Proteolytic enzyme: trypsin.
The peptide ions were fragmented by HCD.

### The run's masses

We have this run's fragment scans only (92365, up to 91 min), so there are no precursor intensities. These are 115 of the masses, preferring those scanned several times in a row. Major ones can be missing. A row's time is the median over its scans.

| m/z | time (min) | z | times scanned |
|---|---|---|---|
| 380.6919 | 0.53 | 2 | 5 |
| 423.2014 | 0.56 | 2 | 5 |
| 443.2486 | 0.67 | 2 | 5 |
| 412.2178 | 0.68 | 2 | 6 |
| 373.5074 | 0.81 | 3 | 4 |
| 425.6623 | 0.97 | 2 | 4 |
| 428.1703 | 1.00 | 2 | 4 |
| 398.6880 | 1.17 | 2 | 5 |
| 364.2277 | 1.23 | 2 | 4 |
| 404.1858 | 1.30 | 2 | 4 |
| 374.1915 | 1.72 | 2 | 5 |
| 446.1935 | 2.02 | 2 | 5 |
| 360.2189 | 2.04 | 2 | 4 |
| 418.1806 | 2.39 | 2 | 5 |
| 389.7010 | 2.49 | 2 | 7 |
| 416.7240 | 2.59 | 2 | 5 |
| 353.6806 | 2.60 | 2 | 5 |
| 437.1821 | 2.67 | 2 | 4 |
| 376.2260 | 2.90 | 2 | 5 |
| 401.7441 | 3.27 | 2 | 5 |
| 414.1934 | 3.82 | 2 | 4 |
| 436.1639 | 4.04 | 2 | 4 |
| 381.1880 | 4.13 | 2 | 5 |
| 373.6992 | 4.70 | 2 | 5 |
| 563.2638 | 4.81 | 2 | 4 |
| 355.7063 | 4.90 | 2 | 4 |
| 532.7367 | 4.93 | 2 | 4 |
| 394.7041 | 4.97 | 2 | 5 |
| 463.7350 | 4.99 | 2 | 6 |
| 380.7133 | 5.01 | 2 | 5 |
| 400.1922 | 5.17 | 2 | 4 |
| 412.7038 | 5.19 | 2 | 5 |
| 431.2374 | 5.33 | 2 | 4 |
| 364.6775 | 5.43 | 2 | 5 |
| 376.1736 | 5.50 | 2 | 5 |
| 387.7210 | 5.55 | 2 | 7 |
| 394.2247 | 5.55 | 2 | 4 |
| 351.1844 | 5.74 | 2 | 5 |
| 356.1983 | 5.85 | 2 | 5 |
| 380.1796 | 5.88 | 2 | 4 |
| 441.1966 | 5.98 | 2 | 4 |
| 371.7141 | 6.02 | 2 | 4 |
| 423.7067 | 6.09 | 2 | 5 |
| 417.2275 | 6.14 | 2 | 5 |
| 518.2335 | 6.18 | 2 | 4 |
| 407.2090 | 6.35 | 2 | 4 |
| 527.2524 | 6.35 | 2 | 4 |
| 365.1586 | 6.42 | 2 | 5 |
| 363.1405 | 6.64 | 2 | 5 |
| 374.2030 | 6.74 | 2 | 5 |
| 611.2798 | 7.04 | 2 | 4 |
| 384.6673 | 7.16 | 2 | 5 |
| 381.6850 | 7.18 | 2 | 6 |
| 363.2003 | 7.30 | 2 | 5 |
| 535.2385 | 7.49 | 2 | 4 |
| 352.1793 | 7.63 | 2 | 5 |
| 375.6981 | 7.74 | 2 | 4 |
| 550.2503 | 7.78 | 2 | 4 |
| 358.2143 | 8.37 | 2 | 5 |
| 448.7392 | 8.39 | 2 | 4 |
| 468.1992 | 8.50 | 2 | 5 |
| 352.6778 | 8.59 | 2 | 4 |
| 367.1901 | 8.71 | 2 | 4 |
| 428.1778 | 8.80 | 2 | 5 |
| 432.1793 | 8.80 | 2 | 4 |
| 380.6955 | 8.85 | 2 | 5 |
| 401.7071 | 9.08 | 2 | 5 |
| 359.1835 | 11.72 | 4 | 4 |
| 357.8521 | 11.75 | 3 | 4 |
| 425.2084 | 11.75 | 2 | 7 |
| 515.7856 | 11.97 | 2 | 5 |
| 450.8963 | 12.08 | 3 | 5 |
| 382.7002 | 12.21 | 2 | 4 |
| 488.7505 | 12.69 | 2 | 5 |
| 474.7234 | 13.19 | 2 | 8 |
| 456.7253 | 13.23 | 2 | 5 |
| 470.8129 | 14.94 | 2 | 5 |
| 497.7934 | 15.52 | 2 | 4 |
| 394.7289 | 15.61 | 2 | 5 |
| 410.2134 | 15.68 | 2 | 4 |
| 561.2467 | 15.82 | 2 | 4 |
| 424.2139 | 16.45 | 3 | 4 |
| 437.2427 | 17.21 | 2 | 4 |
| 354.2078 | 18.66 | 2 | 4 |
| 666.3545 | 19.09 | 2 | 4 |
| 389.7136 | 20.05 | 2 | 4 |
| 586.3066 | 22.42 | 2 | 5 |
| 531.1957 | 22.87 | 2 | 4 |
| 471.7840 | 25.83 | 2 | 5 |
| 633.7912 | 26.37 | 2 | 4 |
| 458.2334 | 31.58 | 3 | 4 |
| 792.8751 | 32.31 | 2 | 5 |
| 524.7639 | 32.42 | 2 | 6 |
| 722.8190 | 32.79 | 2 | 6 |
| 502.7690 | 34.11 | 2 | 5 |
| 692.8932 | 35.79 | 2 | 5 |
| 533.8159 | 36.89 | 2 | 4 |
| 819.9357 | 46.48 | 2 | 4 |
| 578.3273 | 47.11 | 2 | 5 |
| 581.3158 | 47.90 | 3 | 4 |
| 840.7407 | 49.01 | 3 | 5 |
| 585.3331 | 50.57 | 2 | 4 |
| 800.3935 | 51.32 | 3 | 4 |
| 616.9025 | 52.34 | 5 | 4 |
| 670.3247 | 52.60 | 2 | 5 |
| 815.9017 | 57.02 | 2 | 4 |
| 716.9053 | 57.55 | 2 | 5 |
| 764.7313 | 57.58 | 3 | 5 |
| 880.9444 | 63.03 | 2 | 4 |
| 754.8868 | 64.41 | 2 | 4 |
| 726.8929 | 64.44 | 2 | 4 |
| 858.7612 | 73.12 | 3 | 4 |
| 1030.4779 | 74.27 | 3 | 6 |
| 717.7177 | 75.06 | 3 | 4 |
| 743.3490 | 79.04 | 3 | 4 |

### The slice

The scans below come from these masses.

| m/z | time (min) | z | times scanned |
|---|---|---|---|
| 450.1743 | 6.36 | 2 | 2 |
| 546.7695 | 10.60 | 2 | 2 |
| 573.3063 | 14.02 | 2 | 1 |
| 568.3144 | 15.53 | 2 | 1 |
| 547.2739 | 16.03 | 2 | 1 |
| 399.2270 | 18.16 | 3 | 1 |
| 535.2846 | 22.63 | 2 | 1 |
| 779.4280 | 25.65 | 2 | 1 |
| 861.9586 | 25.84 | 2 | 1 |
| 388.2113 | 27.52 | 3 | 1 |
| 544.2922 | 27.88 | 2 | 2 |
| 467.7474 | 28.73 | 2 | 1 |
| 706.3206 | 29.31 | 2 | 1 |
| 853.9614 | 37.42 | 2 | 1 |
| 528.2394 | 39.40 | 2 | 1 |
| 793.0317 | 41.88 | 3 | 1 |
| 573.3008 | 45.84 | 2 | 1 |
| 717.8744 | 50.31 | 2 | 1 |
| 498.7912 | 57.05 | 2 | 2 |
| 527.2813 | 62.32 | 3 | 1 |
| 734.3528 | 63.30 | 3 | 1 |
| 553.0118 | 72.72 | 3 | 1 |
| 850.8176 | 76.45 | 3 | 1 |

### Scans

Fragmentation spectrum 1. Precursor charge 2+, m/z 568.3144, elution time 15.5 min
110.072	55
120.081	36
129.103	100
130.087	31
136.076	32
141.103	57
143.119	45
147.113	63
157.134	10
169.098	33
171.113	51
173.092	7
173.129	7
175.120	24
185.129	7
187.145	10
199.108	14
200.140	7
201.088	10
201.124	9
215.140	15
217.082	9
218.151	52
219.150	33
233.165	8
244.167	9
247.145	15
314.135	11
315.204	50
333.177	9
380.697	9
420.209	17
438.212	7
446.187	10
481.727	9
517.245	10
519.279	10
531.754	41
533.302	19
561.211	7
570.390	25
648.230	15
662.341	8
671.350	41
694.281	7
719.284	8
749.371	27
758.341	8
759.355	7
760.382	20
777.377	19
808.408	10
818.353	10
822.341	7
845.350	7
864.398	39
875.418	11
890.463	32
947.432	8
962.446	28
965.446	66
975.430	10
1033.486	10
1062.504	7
Fragment matches: no assignments
Likeliest peptide: no peptide assigned

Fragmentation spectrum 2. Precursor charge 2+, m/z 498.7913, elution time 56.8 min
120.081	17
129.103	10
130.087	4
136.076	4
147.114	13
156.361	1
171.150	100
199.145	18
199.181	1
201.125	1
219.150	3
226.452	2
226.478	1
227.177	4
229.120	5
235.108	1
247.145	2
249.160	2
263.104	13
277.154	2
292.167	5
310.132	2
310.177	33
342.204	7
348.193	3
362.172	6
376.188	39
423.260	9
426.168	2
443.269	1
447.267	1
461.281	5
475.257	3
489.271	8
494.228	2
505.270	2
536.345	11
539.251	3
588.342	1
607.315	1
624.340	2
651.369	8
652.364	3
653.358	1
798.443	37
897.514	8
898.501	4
Fragment matches: 147.114 -> y1 +K, 310.177 -> y2 +Y, 423.260 -> y3 +L, 536.345 -> y4 +L, 651.369 -> y5 +D, 798.443 -> y6 +F, 897.514 -> y7 +V, 199.145 -> b2 +VV, 129.103 -> y1-H2O, 130.087 -> y1-NH3, 292.167 -> y2-H2O, 171.150 -> a2, 199.181 -> int LL-CO, 201.125 -> int DL-CO, 219.150 -> int VF-CO, 227.177 -> int LL, 229.120 -> int DL, 235.108 -> int FD-CO, 247.145 -> int VF, 249.160 -> int LY-CO, 263.104 -> int FD, 277.154 -> int LY, 342.204 -> int DLL, 362.172 -> int VFD, 376.188 -> int FDL, 475.257 -> int VFDL, 489.271 -> int FDLL, 505.270 -> int DLLY, 120.081 -> imm F, 136.076 -> imm Y
Likeliest peptide: VVFDLLYK
Confidence: 99%

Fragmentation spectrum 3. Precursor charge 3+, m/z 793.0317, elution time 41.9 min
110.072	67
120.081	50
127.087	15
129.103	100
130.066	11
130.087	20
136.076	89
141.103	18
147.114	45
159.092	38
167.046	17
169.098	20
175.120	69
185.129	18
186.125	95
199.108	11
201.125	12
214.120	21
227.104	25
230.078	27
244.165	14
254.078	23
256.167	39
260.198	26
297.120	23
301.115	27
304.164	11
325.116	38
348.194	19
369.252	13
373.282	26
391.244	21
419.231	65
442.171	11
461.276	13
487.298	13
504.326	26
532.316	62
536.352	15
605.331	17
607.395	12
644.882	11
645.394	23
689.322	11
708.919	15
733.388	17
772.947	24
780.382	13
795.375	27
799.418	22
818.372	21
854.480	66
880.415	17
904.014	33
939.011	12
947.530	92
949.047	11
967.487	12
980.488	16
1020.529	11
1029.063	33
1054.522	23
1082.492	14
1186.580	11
Fragment matches: 175.120 -> y1 +R, 304.164 -> y2 +E, 605.331 -> y5 +TLS, 733.388 -> y6 +Q, 967.487 -> y8 +SF, 1054.522 -> y9 +S, 1082.492 -> y17++, 214.120 -> b2 +NV, 186.125 -> a2, 110.072 -> imm H, 120.081 -> imm F, 136.076 -> imm Y
Likeliest peptide: NVYEIHQM(+15.99)YESSFQTLSER
Confidence: 90%

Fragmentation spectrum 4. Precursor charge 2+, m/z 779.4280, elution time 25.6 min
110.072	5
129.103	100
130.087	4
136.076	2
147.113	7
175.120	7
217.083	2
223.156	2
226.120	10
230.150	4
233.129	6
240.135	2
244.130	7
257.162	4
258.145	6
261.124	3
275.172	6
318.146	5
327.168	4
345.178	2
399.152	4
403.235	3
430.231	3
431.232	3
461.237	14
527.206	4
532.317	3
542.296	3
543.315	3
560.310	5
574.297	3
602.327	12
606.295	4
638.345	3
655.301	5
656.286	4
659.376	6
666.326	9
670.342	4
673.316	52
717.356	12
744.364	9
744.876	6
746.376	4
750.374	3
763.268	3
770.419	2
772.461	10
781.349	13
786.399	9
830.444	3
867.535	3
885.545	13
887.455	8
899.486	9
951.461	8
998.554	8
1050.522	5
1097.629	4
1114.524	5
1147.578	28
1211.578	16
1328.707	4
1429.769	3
Fragment matches: 147.113 -> y1 +K, 275.172 -> y2 +Q, 673.316 -> y6, 786.399 -> y7 +I, 899.486 -> y8 +L, 998.554 -> y9 +V, 1328.707 -> y13, 1429.769 -> y14 +T, 230.150 -> b2 +KT, 461.237 -> b5 +SGS, 560.310 -> b6 +V, 659.376 -> b7 +V, 772.461 -> b8 +L, 885.545 -> b9 +I, 1097.629 -> b11 +PD, 129.103 -> y1-H2O, 130.087 -> y1-NH3, 257.162 -> y2-H2O, 258.145 -> y2-NH3, 655.301 -> y6-H2O, 656.286 -> y6-NH3, 542.296 -> b6-H2O, 867.535 -> b9-H2O, 770.419 -> parent-H2O++, 226.120 -> int GSV-H2O, 244.130 -> int GSV, 399.152 -> int PDGE
Likeliest peptide: KTSGSVVLIPDGEQK
Confidence: 99%

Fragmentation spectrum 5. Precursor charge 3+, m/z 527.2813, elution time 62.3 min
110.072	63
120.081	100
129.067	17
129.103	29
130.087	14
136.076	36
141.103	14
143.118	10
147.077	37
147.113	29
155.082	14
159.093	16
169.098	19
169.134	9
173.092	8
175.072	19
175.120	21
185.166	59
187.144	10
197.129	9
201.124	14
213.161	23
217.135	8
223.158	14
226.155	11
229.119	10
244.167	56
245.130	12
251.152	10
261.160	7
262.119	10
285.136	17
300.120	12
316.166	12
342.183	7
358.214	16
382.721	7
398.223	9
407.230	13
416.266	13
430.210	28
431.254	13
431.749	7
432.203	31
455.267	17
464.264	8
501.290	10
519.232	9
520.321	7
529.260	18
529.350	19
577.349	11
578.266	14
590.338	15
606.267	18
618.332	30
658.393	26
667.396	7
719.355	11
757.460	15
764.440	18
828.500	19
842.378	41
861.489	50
Fragment matches: no assignments
Likeliest peptide: no peptide assigned

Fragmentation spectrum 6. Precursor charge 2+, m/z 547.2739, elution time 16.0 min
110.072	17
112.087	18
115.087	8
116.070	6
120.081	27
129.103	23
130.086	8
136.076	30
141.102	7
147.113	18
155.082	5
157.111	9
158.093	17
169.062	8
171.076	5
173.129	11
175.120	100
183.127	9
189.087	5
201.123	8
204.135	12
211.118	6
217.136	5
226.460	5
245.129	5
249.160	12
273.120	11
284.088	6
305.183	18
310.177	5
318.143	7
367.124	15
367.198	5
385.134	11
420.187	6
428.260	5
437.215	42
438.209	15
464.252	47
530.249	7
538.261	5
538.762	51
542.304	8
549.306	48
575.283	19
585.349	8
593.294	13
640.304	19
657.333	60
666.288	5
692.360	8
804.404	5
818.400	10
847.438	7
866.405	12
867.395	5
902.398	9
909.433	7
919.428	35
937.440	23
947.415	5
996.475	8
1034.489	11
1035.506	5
Fragment matches: 175.120 -> y1 +R, 437.215 -> y3 +FD, 666.288 -> y5 +ND, 866.405 -> y7 +SL, 937.440 -> y8 +A, 428.260 -> b4, 542.304 -> b5 +N, 657.333 -> b6 +D, 804.404 -> b7 +F, 919.428 -> b8 +D, 158.093 -> y1-NH3, 273.120 -> y2-NH3, 420.187 -> y3-NH3, 211.118 -> b2-NH3, 640.304 -> b6-NH3, 902.398 -> b8-NH3, 538.261 -> parent-H2O++, 538.762 -> parent-NH3++, 173.129 -> int SL-CO, 201.123 -> int SL, 112.087 -> imm R-NH3, 120.081 -> imm F
Likeliest peptide: RASLNDFDR
Confidence: 99%
Probable second peptide in the scan: EGDTVEPGYK (2+), giving 147.113 -> y1, 310.177 -> y2, 367.198 -> y3, 464.252 -> y4, 593.294 -> y5, 692.360 -> y6

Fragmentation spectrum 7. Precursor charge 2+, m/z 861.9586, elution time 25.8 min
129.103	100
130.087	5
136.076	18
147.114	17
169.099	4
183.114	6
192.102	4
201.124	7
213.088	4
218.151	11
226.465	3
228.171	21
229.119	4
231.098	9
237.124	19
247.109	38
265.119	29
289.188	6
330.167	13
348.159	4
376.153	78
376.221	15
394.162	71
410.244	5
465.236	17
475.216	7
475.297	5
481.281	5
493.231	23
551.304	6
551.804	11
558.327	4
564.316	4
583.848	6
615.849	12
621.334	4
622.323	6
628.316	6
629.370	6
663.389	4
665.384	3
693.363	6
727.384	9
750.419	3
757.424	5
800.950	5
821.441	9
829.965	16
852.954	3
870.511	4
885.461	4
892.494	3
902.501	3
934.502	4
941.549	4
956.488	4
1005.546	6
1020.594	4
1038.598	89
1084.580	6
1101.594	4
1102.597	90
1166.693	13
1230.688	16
Fragment matches: 147.114 -> y1 +K, 218.151 -> y2 +A, 289.188 -> y3 +A, 376.221 -> y4 +S, 622.323 -> y6 +M(+15.99)V, 693.363 -> y7 +A, 934.502 -> y9 +LQ, 1005.546 -> y10 +A, 1102.597 -> y11 +P, 551.804 -> y11++, 1230.688 -> y12 +K, 615.849 -> y12++, 665.384 -> y13++ +V, 265.119 -> b2 +YT, 394.162 -> b3 +E, 493.231 -> b4 +V, 902.501 -> b8, 1101.594 -> b10 +QA, 551.304 -> b10++, 129.103 -> y1-H2O, 130.087 -> y1-NH3, 201.124 -> y2-NH3, 558.327 -> y6-CH4SO, 757.424 -> y8-CH4SO, 870.511 -> y9-CH4SO, 941.549 -> y10-CH4SO, 1038.598 -> y11-CH4SO, 1166.693 -> y12-CH4SO, 583.848 -> y12-CH4SO++, 247.109 -> b2-H2O, 376.153 -> b3-H2O, 475.216 -> b4-H2O, 1084.580 -> b10-NH3, 237.124 -> a2, 465.236 -> a4, 829.965 -> parent-CH4SO++, 852.954 -> parent-H2O++, 169.099 -> int PA, 213.088 -> int TE-H2O, 228.171 -> int VK, 229.119 -> int EV, 231.098 -> int TE, 330.167 -> int TEV, 410.244 -> int PALQ, 481.281 -> int PALQA, 628.316 -> int PALQAM(+15.99), 136.076 -> imm Y
Likeliest peptide: YTEVKPALQAM(+15.99)VSAAK
Confidence: 99%

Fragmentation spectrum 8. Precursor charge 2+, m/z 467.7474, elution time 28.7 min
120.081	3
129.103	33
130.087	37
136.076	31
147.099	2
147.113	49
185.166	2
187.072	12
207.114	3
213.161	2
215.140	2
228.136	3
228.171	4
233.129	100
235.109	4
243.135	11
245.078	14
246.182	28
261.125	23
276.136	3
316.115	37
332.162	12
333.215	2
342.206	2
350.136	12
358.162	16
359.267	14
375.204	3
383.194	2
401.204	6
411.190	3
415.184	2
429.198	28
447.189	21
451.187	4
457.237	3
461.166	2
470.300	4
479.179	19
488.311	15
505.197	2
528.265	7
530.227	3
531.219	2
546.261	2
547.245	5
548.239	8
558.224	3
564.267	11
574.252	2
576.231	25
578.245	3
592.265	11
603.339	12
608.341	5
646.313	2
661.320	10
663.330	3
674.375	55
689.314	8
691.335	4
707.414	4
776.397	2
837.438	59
Fragment matches: 147.113 -> y1 +K, 246.182 -> y2 +V, 359.267 -> y3 +L, 488.311 -> y4 +E, 603.339 -> y5 +D, 674.375 -> y6 +A, 837.438 -> y7 +Y, 261.125 -> b2 +PY, 332.162 -> b3 +A, 447.189 -> b4 +D, 576.231 -> b5 +E, 689.314 -> b6 +L, 129.103 -> y1-H2O, 130.087 -> y1-NH3, 228.171 -> y2-H2O, 470.300 -> y4-H2O, 558.224 -> b5-H2O, 233.129 -> a2, 548.239 -> a5, 661.320 -> a6, 185.166 -> int LV-CO, 187.072 -> int AD, 207.114 -> int YA-CO, 213.161 -> int LV, 215.140 -> int EL-CO, 235.109 -> int YA, 243.135 -> int EL, 245.078 -> int DE, 316.115 -> int ADE, 342.206 -> int ELV, 350.136 -> int YAD, 358.162 -> int DEL, 429.198 -> int ADEL, 479.179 -> int YADE, 136.076 -> imm Y
Likeliest peptide: PYADELVK
Confidence: 99%

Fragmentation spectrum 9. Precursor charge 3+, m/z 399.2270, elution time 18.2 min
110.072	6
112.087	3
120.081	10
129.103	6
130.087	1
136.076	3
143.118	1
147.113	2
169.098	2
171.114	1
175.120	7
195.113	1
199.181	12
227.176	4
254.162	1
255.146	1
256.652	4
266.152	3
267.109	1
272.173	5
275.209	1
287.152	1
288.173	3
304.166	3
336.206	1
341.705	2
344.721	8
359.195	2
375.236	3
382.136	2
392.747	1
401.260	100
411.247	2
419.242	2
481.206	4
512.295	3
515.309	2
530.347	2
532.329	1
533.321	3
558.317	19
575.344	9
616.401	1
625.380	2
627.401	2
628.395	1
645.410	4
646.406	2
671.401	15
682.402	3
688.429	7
Fragment matches: 147.113 -> y1 +K, 275.209 -> y2 +K, 616.401 -> y5 +ELV, 267.109 -> b2 +HE, 382.136 -> b3 +D, 481.206 -> b4 +V, 129.103 -> y1-H2O, 130.087 -> y1-NH3, 110.072 -> imm H
Likeliest peptide: HEDVVELVKK
Confidence: 80%

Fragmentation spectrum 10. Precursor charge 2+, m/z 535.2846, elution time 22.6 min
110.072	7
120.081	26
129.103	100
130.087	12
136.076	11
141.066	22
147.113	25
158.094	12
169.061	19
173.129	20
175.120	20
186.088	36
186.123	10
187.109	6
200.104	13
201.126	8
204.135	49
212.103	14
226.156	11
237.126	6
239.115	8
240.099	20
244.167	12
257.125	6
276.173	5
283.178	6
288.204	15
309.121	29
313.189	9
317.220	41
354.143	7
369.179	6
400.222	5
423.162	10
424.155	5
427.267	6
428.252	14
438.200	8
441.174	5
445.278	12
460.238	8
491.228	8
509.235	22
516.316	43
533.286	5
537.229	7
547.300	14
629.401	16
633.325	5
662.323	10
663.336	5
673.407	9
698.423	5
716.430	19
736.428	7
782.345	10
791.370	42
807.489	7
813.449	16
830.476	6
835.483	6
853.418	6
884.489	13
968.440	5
Fragment matches: 147.113 -> y1 +K, 204.135 -> y2 +G, 317.220 -> y3 +L, 445.278 -> y4 +Q, 516.316 -> y5 +A, 629.401 -> y6 +L, 716.430 -> y7 +S, 813.449 -> y8 +N(-17.03), 884.489 -> y9 +A, 186.088 -> b2 +AN, 257.125 -> b3 +A, 354.143 -> b4 +N(-17.03), 441.174 -> b5 +S, 129.103 -> y1-H2O, 130.087 -> y1-NH3, 186.123 -> y2-H2O, 187.109 -> y2-NH3, 427.267 -> y4-H2O, 428.252 -> y4-NH3, 698.423 -> y7-H2O, 169.061 -> b2-NH3, 239.115 -> b3-H2O, 240.099 -> b3-NH3, 423.162 -> b5-H2O, 537.229 -> b6-NH3, 158.094 -> a2, 173.129 -> int SL-CO, 200.104 -> int AQ, 201.126 -> int SL, 313.189 -> int LAQ, 369.179 -> int AN(-17.03)SL, 400.222 -> int SLAQ
Likeliest peptide: ANAN(-17.03)SLAQLGK
Confidence: 75%

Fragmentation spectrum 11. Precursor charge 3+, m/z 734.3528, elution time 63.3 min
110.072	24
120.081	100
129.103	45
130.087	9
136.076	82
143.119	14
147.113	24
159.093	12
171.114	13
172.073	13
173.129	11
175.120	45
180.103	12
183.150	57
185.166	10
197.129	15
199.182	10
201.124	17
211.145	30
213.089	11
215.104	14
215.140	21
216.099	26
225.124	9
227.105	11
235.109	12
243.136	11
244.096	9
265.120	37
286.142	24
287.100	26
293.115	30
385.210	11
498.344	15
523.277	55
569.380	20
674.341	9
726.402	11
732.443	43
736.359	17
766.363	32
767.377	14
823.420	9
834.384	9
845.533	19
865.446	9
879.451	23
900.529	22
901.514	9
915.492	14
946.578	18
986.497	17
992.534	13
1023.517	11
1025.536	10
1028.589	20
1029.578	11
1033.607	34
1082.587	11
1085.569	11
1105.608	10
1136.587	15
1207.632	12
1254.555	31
Fragment matches: 175.120 -> y1 +R, 523.277 -> y4 +PNH, 766.363 -> y7 +GAD, 879.451 -> y8 +L, 992.534 -> y9 +L, 1105.608 -> y10 +I, 293.115 -> b2 +YE, 265.120 -> a2, 244.096 -> int GAD, 110.072 -> imm H, 136.076 -> imm Y
Likeliest peptide: YEMAMQDVQILLGADPNHR
Confidence: 90%

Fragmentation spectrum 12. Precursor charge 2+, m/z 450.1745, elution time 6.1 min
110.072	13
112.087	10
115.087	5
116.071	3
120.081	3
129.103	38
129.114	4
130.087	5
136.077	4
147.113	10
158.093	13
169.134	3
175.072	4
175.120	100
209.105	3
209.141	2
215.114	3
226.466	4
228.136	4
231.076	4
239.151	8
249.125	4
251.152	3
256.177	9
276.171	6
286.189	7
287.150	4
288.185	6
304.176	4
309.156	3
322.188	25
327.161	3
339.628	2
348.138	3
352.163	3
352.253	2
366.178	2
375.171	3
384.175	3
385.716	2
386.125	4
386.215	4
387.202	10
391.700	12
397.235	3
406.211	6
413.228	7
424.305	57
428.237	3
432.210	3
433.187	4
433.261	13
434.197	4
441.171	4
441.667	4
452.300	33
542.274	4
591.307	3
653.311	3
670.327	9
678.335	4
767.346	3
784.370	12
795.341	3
Fragment matches: no assignments
Likeliest peptide: no peptide assigned

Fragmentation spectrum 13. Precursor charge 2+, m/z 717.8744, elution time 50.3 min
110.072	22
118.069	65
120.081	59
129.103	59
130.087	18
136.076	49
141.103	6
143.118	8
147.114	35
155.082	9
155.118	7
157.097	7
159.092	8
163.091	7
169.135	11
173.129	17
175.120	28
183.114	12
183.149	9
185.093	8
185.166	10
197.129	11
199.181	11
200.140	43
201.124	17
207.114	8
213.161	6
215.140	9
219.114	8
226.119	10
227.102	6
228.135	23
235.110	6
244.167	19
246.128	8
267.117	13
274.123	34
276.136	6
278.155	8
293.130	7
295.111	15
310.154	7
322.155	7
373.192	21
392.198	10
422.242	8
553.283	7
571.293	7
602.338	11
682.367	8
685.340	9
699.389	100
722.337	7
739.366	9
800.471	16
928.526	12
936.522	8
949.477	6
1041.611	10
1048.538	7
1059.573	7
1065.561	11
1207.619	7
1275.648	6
Fragment matches: 147.114 -> y1 +K, 244.167 -> y2 +P, 1207.619 -> y10, 228.135 -> b2 +NI, 129.103 -> y1-H2O, 130.087 -> y1-NH3, 200.140 -> a2, 136.076 -> imm Y
Likeliest peptide: NIMQNLNLSYPK
Confidence: 90%

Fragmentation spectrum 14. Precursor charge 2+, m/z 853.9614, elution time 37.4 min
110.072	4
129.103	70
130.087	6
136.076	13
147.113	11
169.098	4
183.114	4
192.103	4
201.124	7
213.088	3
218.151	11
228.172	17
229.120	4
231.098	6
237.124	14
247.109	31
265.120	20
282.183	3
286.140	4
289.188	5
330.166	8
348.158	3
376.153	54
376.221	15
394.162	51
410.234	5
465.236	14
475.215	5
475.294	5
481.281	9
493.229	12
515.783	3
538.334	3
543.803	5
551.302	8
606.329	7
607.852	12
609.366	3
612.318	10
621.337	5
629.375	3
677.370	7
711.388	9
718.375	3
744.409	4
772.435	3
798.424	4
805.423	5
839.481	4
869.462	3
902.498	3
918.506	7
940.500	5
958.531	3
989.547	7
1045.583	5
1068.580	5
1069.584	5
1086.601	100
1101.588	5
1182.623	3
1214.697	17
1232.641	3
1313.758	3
Against scan 7, the neutral mass is about 15.99 Da lighter. Recurring here: that scan's b4, b8, b10, b10++, y1, y2, y3 and y4. Moved by the same mass: that scan's y6 to 606.329, y7 to 677.370, y9 to 918.506, y10 to 989.547, y11 to 1086.601.
Fragment matches: 147.113 -> y1 +K, 218.151 -> y2 +A, 289.188 -> y3 +A, 376.221 -> y4 +S, 475.294 -> y5 +V, 606.329 -> y6 +M, 677.370 -> y7 +A, 805.423 -> y8 +Q, 918.506 -> y9 +L, 989.547 -> y10 +A, 1086.601 -> y11 +P, 543.803 -> y11++, 1214.697 -> y12 +K, 607.852 -> y12++, 1313.758 -> y13 +V, 772.435 -> y15++ +TE, 265.120 -> b2 +YT, 394.162 -> b3 +E, 493.229 -> b4 +V, 718.375 -> b6 +KP, 902.498 -> b8 +AL, 515.783 -> b9++ +Q, 1101.588 -> b10 +A, 551.302 -> b10++, 1232.641 -> b11 +M, 129.103 -> y1-H2O, 130.087 -> y1-NH3, 201.124 -> y2-NH3, 1068.580 -> y11-H2O, 1069.584 -> y11-NH3, 247.109 -> b2-H2O, 376.153 -> b3-H2O, 475.215 -> b4-H2O, 237.124 -> a2, 465.236 -> a4, 169.098 -> int PA, 213.088 -> int TE-H2O, 228.172 -> int VK, 229.120 -> int EV, 231.098 -> int TE, 282.183 -> int PAL, 330.166 -> int TEV, 481.281 -> int PALQA, 612.318 -> int PALQAM, 136.076 -> imm Y
Likeliest peptide: YTEVKPALQAMVSAAK
Confidence: 99%

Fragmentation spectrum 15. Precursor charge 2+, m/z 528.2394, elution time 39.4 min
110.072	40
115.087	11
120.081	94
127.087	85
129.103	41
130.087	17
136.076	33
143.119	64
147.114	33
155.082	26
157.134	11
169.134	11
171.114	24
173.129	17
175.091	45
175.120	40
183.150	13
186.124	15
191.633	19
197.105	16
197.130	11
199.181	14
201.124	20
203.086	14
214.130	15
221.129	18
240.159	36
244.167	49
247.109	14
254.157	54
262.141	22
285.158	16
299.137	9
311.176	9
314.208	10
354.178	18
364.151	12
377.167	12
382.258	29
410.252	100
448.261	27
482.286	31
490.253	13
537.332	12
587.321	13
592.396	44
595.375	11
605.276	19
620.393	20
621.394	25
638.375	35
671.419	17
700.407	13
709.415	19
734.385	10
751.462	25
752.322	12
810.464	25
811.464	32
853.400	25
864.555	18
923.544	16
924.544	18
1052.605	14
Fragment matches: 147.114 -> y1 +K, 262.141 -> y2 +D, 377.167 -> y3 +D, 490.253 -> y4 +L, 605.276 -> y5 +D, 853.400 -> y7 +TF, 203.086 -> b2 +AM, 129.103 -> y1-H2O, 130.087 -> y1-NH3, 175.091 -> a2, 120.081 -> imm F
Likeliest peptide: AMTFDLDDK
Confidence: 99%

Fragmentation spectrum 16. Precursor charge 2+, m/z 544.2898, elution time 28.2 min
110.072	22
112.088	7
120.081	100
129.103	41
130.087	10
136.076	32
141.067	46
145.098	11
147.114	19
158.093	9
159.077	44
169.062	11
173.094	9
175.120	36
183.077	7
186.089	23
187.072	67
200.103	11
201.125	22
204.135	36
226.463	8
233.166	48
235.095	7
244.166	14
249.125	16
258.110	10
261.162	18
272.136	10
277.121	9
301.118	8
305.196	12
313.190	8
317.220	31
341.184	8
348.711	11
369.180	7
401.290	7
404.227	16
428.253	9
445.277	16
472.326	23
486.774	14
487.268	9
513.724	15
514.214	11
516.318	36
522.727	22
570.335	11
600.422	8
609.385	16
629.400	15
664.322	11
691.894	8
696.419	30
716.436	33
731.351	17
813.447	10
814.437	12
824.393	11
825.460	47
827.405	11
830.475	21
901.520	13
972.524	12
Fragment matches: 147.114 -> y1 +K, 204.135 -> y2 +G, 317.220 -> y3 +L, 445.277 -> y4 +Q, 516.318 -> y5 +A, 629.400 -> y6 +L, 716.436 -> y7 +S, 830.475 -> y8 +N, 901.520 -> y9 +A, 187.072 -> b2 +AN(+0.98), 258.110 -> b3 +A, 129.103 -> y1-H2O, 130.087 -> y1-NH3, 428.253 -> y4-NH3, 813.447 -> y8-NH3, 169.062 -> b2-H2O, 159.077 -> a2, 301.118 -> int N(+0.98)AN, 313.190 -> int LAQ
Likeliest peptide: AN(+0.98)ANSLAQLGK
Confidence: 98%

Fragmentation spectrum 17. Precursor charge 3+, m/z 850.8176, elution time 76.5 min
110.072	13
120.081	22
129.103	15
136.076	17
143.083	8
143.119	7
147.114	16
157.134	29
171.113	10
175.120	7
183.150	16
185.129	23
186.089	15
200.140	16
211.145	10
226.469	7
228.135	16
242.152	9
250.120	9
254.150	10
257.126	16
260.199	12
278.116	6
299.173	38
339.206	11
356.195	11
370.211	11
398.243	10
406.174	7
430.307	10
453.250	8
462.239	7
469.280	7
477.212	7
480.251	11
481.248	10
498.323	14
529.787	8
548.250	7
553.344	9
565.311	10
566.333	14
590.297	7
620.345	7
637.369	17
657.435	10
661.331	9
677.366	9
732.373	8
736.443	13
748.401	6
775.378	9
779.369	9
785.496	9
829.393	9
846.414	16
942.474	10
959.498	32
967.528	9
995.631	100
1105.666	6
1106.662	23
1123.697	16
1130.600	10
Fragment matches: 147.114 -> y1 +K, 260.199 -> y2 +L, 430.307 -> y4 +AV, 657.435 -> y6 +NL, 785.496 -> y7 +Q, 995.631 -> y9 +PL, 498.323 -> y9++, 1123.697 -> y10 +Q, 185.129 -> b2 +AI, 299.173 -> b3 +N, 462.239 -> b4 +Y, 590.297 -> b5 +Q, 661.331 -> b6 +A, 732.373 -> b7 +A, 846.414 -> b8 +N, 959.498 -> b9 +I, 129.103 -> y1-H2O, 1106.662 -> y10-NH3, 829.393 -> b8-NH3, 942.474 -> b9-NH3, 157.134 -> a2, 143.083 -> int AA, 143.119 -> int VA-CO, 171.113 -> int VA, 183.150 -> int PL-CO, 186.089 -> int AN, 200.140 -> int IN-CO, 211.145 -> int PL, 228.135 -> int IN, 242.152 -> int IQ, 250.120 -> int NY-CO, 257.126 -> int AAN, 278.116 -> int NY, 339.206 -> int IQP, 356.195 -> int NIQ, 370.211 -> int AANI, 398.243 -> int ANIV, 406.174 -> int NYQ, 453.250 -> int NIQP, 469.280 -> int LQNL, 477.212 -> int NYQA, 566.333 -> int PLQNL, 637.369 -> int PLQNLA, 136.076 -> imm Y
Likeliest peptide: AINYQAANIVAANIQPLQNLAVLK
Confidence: 99%

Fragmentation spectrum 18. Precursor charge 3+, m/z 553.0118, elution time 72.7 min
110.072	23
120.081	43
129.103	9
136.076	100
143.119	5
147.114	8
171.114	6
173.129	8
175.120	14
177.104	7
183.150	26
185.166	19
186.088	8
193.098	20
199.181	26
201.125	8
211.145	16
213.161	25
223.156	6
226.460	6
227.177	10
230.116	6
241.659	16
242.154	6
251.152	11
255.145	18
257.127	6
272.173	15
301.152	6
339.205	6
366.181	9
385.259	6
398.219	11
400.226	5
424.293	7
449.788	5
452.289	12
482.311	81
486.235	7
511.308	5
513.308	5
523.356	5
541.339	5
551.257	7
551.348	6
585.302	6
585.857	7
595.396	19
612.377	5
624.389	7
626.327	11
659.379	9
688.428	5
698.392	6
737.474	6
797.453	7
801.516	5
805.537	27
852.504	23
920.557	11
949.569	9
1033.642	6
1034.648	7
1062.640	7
Fragment matches: 175.120 -> y1 +R, 272.173 -> y2 +P, 385.259 -> y3 +L, 482.311 -> y4 +P, 241.659 -> y4++, 595.396 -> y5 +L, 805.537 -> y7 +PI, 920.557 -> y8 +D, 1033.642 -> y9 +L, 585.857 -> y10++ +H, 227.177 -> b2 +II, 624.389 -> b5 +FLH, 737.474 -> b6 +L, 852.504 -> b7 +D, 1062.640 -> b9 +PI, 255.145 -> y2-NH3, 199.181 -> a2, 1034.648 -> a9, 183.150 -> int PI-CO, 211.145 -> int PI, 223.156 -> int LH-CO, 251.152 -> int LH, 366.181 -> int HLD, 398.219 -> int FLH, 511.308 -> int IFLH, 110.072 -> imm H, 120.081 -> imm F
Likeliest peptide: IIFLHLDPILPLPR
Confidence: 99%

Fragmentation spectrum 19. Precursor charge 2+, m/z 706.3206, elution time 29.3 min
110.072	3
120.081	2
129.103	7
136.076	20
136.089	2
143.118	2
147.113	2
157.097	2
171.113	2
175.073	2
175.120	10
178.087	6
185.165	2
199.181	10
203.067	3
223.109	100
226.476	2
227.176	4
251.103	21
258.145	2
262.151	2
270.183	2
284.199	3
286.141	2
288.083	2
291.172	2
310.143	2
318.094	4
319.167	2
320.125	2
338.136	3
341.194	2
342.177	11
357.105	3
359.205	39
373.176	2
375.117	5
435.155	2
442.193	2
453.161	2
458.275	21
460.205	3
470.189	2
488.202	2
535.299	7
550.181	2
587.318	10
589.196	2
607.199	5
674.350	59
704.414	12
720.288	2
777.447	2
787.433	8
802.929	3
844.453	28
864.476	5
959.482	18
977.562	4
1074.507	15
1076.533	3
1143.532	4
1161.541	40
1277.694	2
Fragment matches: 175.120 -> y1 +R, 262.151 -> y2 +S, 359.205 -> y3 +P, 458.275 -> y4 +V, 587.318 -> y5 +E, 674.350 -> y6 +S, 787.433 -> y7 +I, 844.453 -> y8 +G, 959.482 -> y9 +D, 1074.507 -> y10 +D, 1161.541 -> y11 +S, 251.103 -> b2 +SY, 338.136 -> b3 +S, 453.161 -> b4 +D, 341.194 -> y3-H2O, 342.177 -> y3-NH3, 1143.532 -> y11-H2O, 320.125 -> b3-H2O, 435.155 -> b4-H2O, 550.181 -> b5-H2O, 607.199 -> b6-H2O, 720.288 -> b7-H2O, 223.109 -> a2, 310.143 -> a3, 143.118 -> int GI-CO, 171.113 -> int GI, 175.073 -> int SD-CO, 203.067 -> int SD, 258.145 -> int GIS, 286.141 -> int DGI, 288.083 -> int DDG, 318.094 -> int SDD, 373.176 -> int DGIS, 375.117 -> int SDDG, 136.076 -> imm Y
Likeliest peptide: SYSDDGISEVPSR
Confidence: 99%
Probable second peptide in the scan: IIGVEPTESNVLSGGKPGPHK (3+), giving 147.113 -> y1, 227.176 -> b2, 284.199 -> b3, 535.299 -> y5, 864.476 -> y9, 977.562 -> y10, 1277.694 -> y13

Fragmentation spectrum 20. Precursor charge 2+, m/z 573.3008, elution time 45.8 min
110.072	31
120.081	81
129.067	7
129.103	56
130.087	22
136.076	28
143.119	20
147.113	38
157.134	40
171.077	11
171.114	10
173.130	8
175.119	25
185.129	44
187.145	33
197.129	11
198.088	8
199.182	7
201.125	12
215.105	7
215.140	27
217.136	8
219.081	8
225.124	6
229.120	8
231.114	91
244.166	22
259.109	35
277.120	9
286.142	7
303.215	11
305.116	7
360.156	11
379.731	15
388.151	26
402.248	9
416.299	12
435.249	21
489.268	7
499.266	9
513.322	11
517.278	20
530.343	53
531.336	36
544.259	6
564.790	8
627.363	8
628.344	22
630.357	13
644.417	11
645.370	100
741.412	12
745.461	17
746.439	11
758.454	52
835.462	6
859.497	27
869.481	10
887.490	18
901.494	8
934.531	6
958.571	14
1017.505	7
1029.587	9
Fragment matches: 147.113 -> y1 +K, 303.215 -> y2 +R, 416.299 -> y3 +L, 530.343 -> y4 +N, 645.370 -> y5 +D, 758.454 -> y6 +L, 379.731 -> y6++, 887.490 -> y7 +E, 259.109 -> b2 +(-17.03)-QF, 388.151 -> b3 +E, 129.103 -> y1-H2O, 130.087 -> y1-NH3, 627.363 -> y5-H2O, 628.344 -> y5-NH3, 869.481 -> y7-H2O, 435.249 -> y7-H2O++, 231.114 -> a2, 360.156 -> a3, 564.790 -> parent-NH3++, 201.125 -> int LD-CO, 229.120 -> int LD, 277.120 -> int FE, 499.266 -> int DNLR, 120.081 -> imm F
Likeliest peptide: (-17.03)-QFELDNLRK
Confidence: 99%

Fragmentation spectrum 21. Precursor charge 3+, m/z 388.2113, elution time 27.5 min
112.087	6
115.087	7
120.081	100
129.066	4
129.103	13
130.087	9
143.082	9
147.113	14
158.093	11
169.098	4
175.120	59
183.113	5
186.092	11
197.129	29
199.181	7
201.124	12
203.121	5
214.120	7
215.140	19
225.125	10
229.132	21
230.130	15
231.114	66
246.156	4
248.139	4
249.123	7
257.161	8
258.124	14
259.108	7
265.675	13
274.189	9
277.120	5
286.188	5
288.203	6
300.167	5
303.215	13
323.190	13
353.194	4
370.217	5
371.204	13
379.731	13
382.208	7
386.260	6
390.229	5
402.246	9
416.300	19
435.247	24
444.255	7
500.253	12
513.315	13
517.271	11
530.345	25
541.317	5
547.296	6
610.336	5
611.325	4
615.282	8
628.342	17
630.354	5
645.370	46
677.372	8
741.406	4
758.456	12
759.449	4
Compared with scan 20, this peptide measures about 17.03 Da heavier. Shared peaks include scan 20's y1, y2, y3, y4, y5, y6 and y6++.
Fragment matches: 147.113 -> y1 +K, 303.215 -> y2 +R, 416.300 -> y3 +L, 530.345 -> y4 +N, 265.675 -> y4++, 645.370 -> y5 +D, 323.190 -> y5++, 758.456 -> y6 +L, 379.731 -> y6++, 444.255 -> y7++ +E, 129.103 -> y1-H2O, 130.087 -> y1-NH3, 286.188 -> y2-NH3, 513.315 -> y4-NH3, 257.161 -> y4-NH3++, 628.342 -> y5-NH3, 435.247 -> y7-H2O++, 258.124 -> b2-H2O, 259.108 -> b2-NH3, 500.253 -> b4-H2O, 615.282 -> b5-H2O, 248.139 -> a2, 382.208 -> parent-H2O+++, 249.123 -> int FE-CO, 277.120 -> int FE, 112.087 -> imm R-NH3, 120.081 -> imm F
Likeliest peptide: QFELDNLRK
Confidence: 99%

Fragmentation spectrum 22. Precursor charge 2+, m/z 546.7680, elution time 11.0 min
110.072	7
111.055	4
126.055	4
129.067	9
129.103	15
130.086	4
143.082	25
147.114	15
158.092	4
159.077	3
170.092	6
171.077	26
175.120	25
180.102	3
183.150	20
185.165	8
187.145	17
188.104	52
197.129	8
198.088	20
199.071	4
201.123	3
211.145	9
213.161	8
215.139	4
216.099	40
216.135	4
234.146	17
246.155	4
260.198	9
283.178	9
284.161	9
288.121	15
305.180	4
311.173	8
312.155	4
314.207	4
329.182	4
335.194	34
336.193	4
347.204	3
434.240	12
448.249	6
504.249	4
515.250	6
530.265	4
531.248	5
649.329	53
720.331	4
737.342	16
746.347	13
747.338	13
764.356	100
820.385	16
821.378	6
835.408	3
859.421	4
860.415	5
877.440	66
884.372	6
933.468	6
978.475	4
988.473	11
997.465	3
Fragment matches: 175.120 -> y1 +R, 246.155 -> y2 +A, 347.204 -> y3 +T, 434.240 -> y4 +S, 649.329 -> y6 +TN, 764.356 -> y7 +D, 877.440 -> y8 +L, 978.475 -> y9 +T, 216.099 -> b2 +NT, 329.182 -> b3 +L, 158.092 -> y1-NH3, 530.265 -> y5-H2O, 531.248 -> y5-NH3, 746.347 -> y7-H2O, 747.338 -> y7-NH3, 859.421 -> y8-H2O, 860.415 -> y8-NH3, 198.088 -> b2-H2O, 199.071 -> b2-NH3, 311.173 -> b3-H2O, 312.155 -> b3-NH3, 188.104 -> a2, 187.145 -> int TL-CO, 197.129 -> int TL-H2O, 215.139 -> int TL
Likeliest peptide: NTLDTNSTAR
Confidence: 99%

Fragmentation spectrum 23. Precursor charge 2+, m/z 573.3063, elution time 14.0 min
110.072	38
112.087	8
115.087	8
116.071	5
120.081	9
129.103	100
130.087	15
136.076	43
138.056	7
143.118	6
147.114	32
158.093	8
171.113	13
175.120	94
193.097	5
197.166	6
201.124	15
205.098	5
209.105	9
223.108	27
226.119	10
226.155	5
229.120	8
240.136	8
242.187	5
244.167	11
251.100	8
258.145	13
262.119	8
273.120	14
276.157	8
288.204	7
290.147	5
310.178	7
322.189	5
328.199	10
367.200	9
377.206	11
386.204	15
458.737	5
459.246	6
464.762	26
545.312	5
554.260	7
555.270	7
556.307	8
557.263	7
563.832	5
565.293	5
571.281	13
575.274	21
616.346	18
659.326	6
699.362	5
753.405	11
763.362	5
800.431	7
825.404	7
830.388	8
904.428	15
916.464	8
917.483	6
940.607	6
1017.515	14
Fragment matches: 147.114 -> y1 +K, 276.157 -> y2 +E, 904.428 -> y7, 1017.515 -> y8 +L, 242.187 -> b2 +KL, 129.103 -> y1-H2O, 130.087 -> y1-NH3, 258.145 -> y2-H2O
Likeliest peptide: KLEEQLEEK
Confidence: 90%

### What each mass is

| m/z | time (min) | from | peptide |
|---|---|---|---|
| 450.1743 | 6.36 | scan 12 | unknown |
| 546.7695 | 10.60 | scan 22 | NTLDTNSTAR |
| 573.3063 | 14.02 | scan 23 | KLEEQLEEK |
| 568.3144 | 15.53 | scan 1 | unknown |
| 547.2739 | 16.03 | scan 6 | RASLNDFDR |
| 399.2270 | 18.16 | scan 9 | HEDVVELVKK (uncertain) |
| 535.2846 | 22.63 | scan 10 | ANAN(-17.03)SLAQLGK (uncertain) |
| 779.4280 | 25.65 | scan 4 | KTSGSVVLIPDGEQK |
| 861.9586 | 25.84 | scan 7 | YTEVKPALQAM(+15.99)VSAAK |
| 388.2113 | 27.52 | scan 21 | QFELDNLRK |
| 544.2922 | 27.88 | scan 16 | AN(+0.98)ANSLAQLGK |
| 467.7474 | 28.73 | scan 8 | PYADELVK |
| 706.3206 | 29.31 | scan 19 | SYSDDGISEVPSR |
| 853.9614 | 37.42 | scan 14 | YTEVKPALQAMVSAAK |
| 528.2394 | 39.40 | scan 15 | AMTFDLDDK |
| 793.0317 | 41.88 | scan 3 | NVYEIHQM(+15.99)YESSFQTLSER |
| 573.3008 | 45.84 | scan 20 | (-17.03)-QFELDNLRK |
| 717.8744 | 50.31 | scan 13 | NIMQNLNLSYPK |
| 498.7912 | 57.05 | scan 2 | VVFDLLYK |
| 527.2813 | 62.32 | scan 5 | unknown |
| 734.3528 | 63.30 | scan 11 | YEMAMQDVQILLGADPNHR |
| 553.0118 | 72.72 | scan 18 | IIFLHLDPILPLPR |
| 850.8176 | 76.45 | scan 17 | AINYQAANIVAANIQPLQNLAVLK |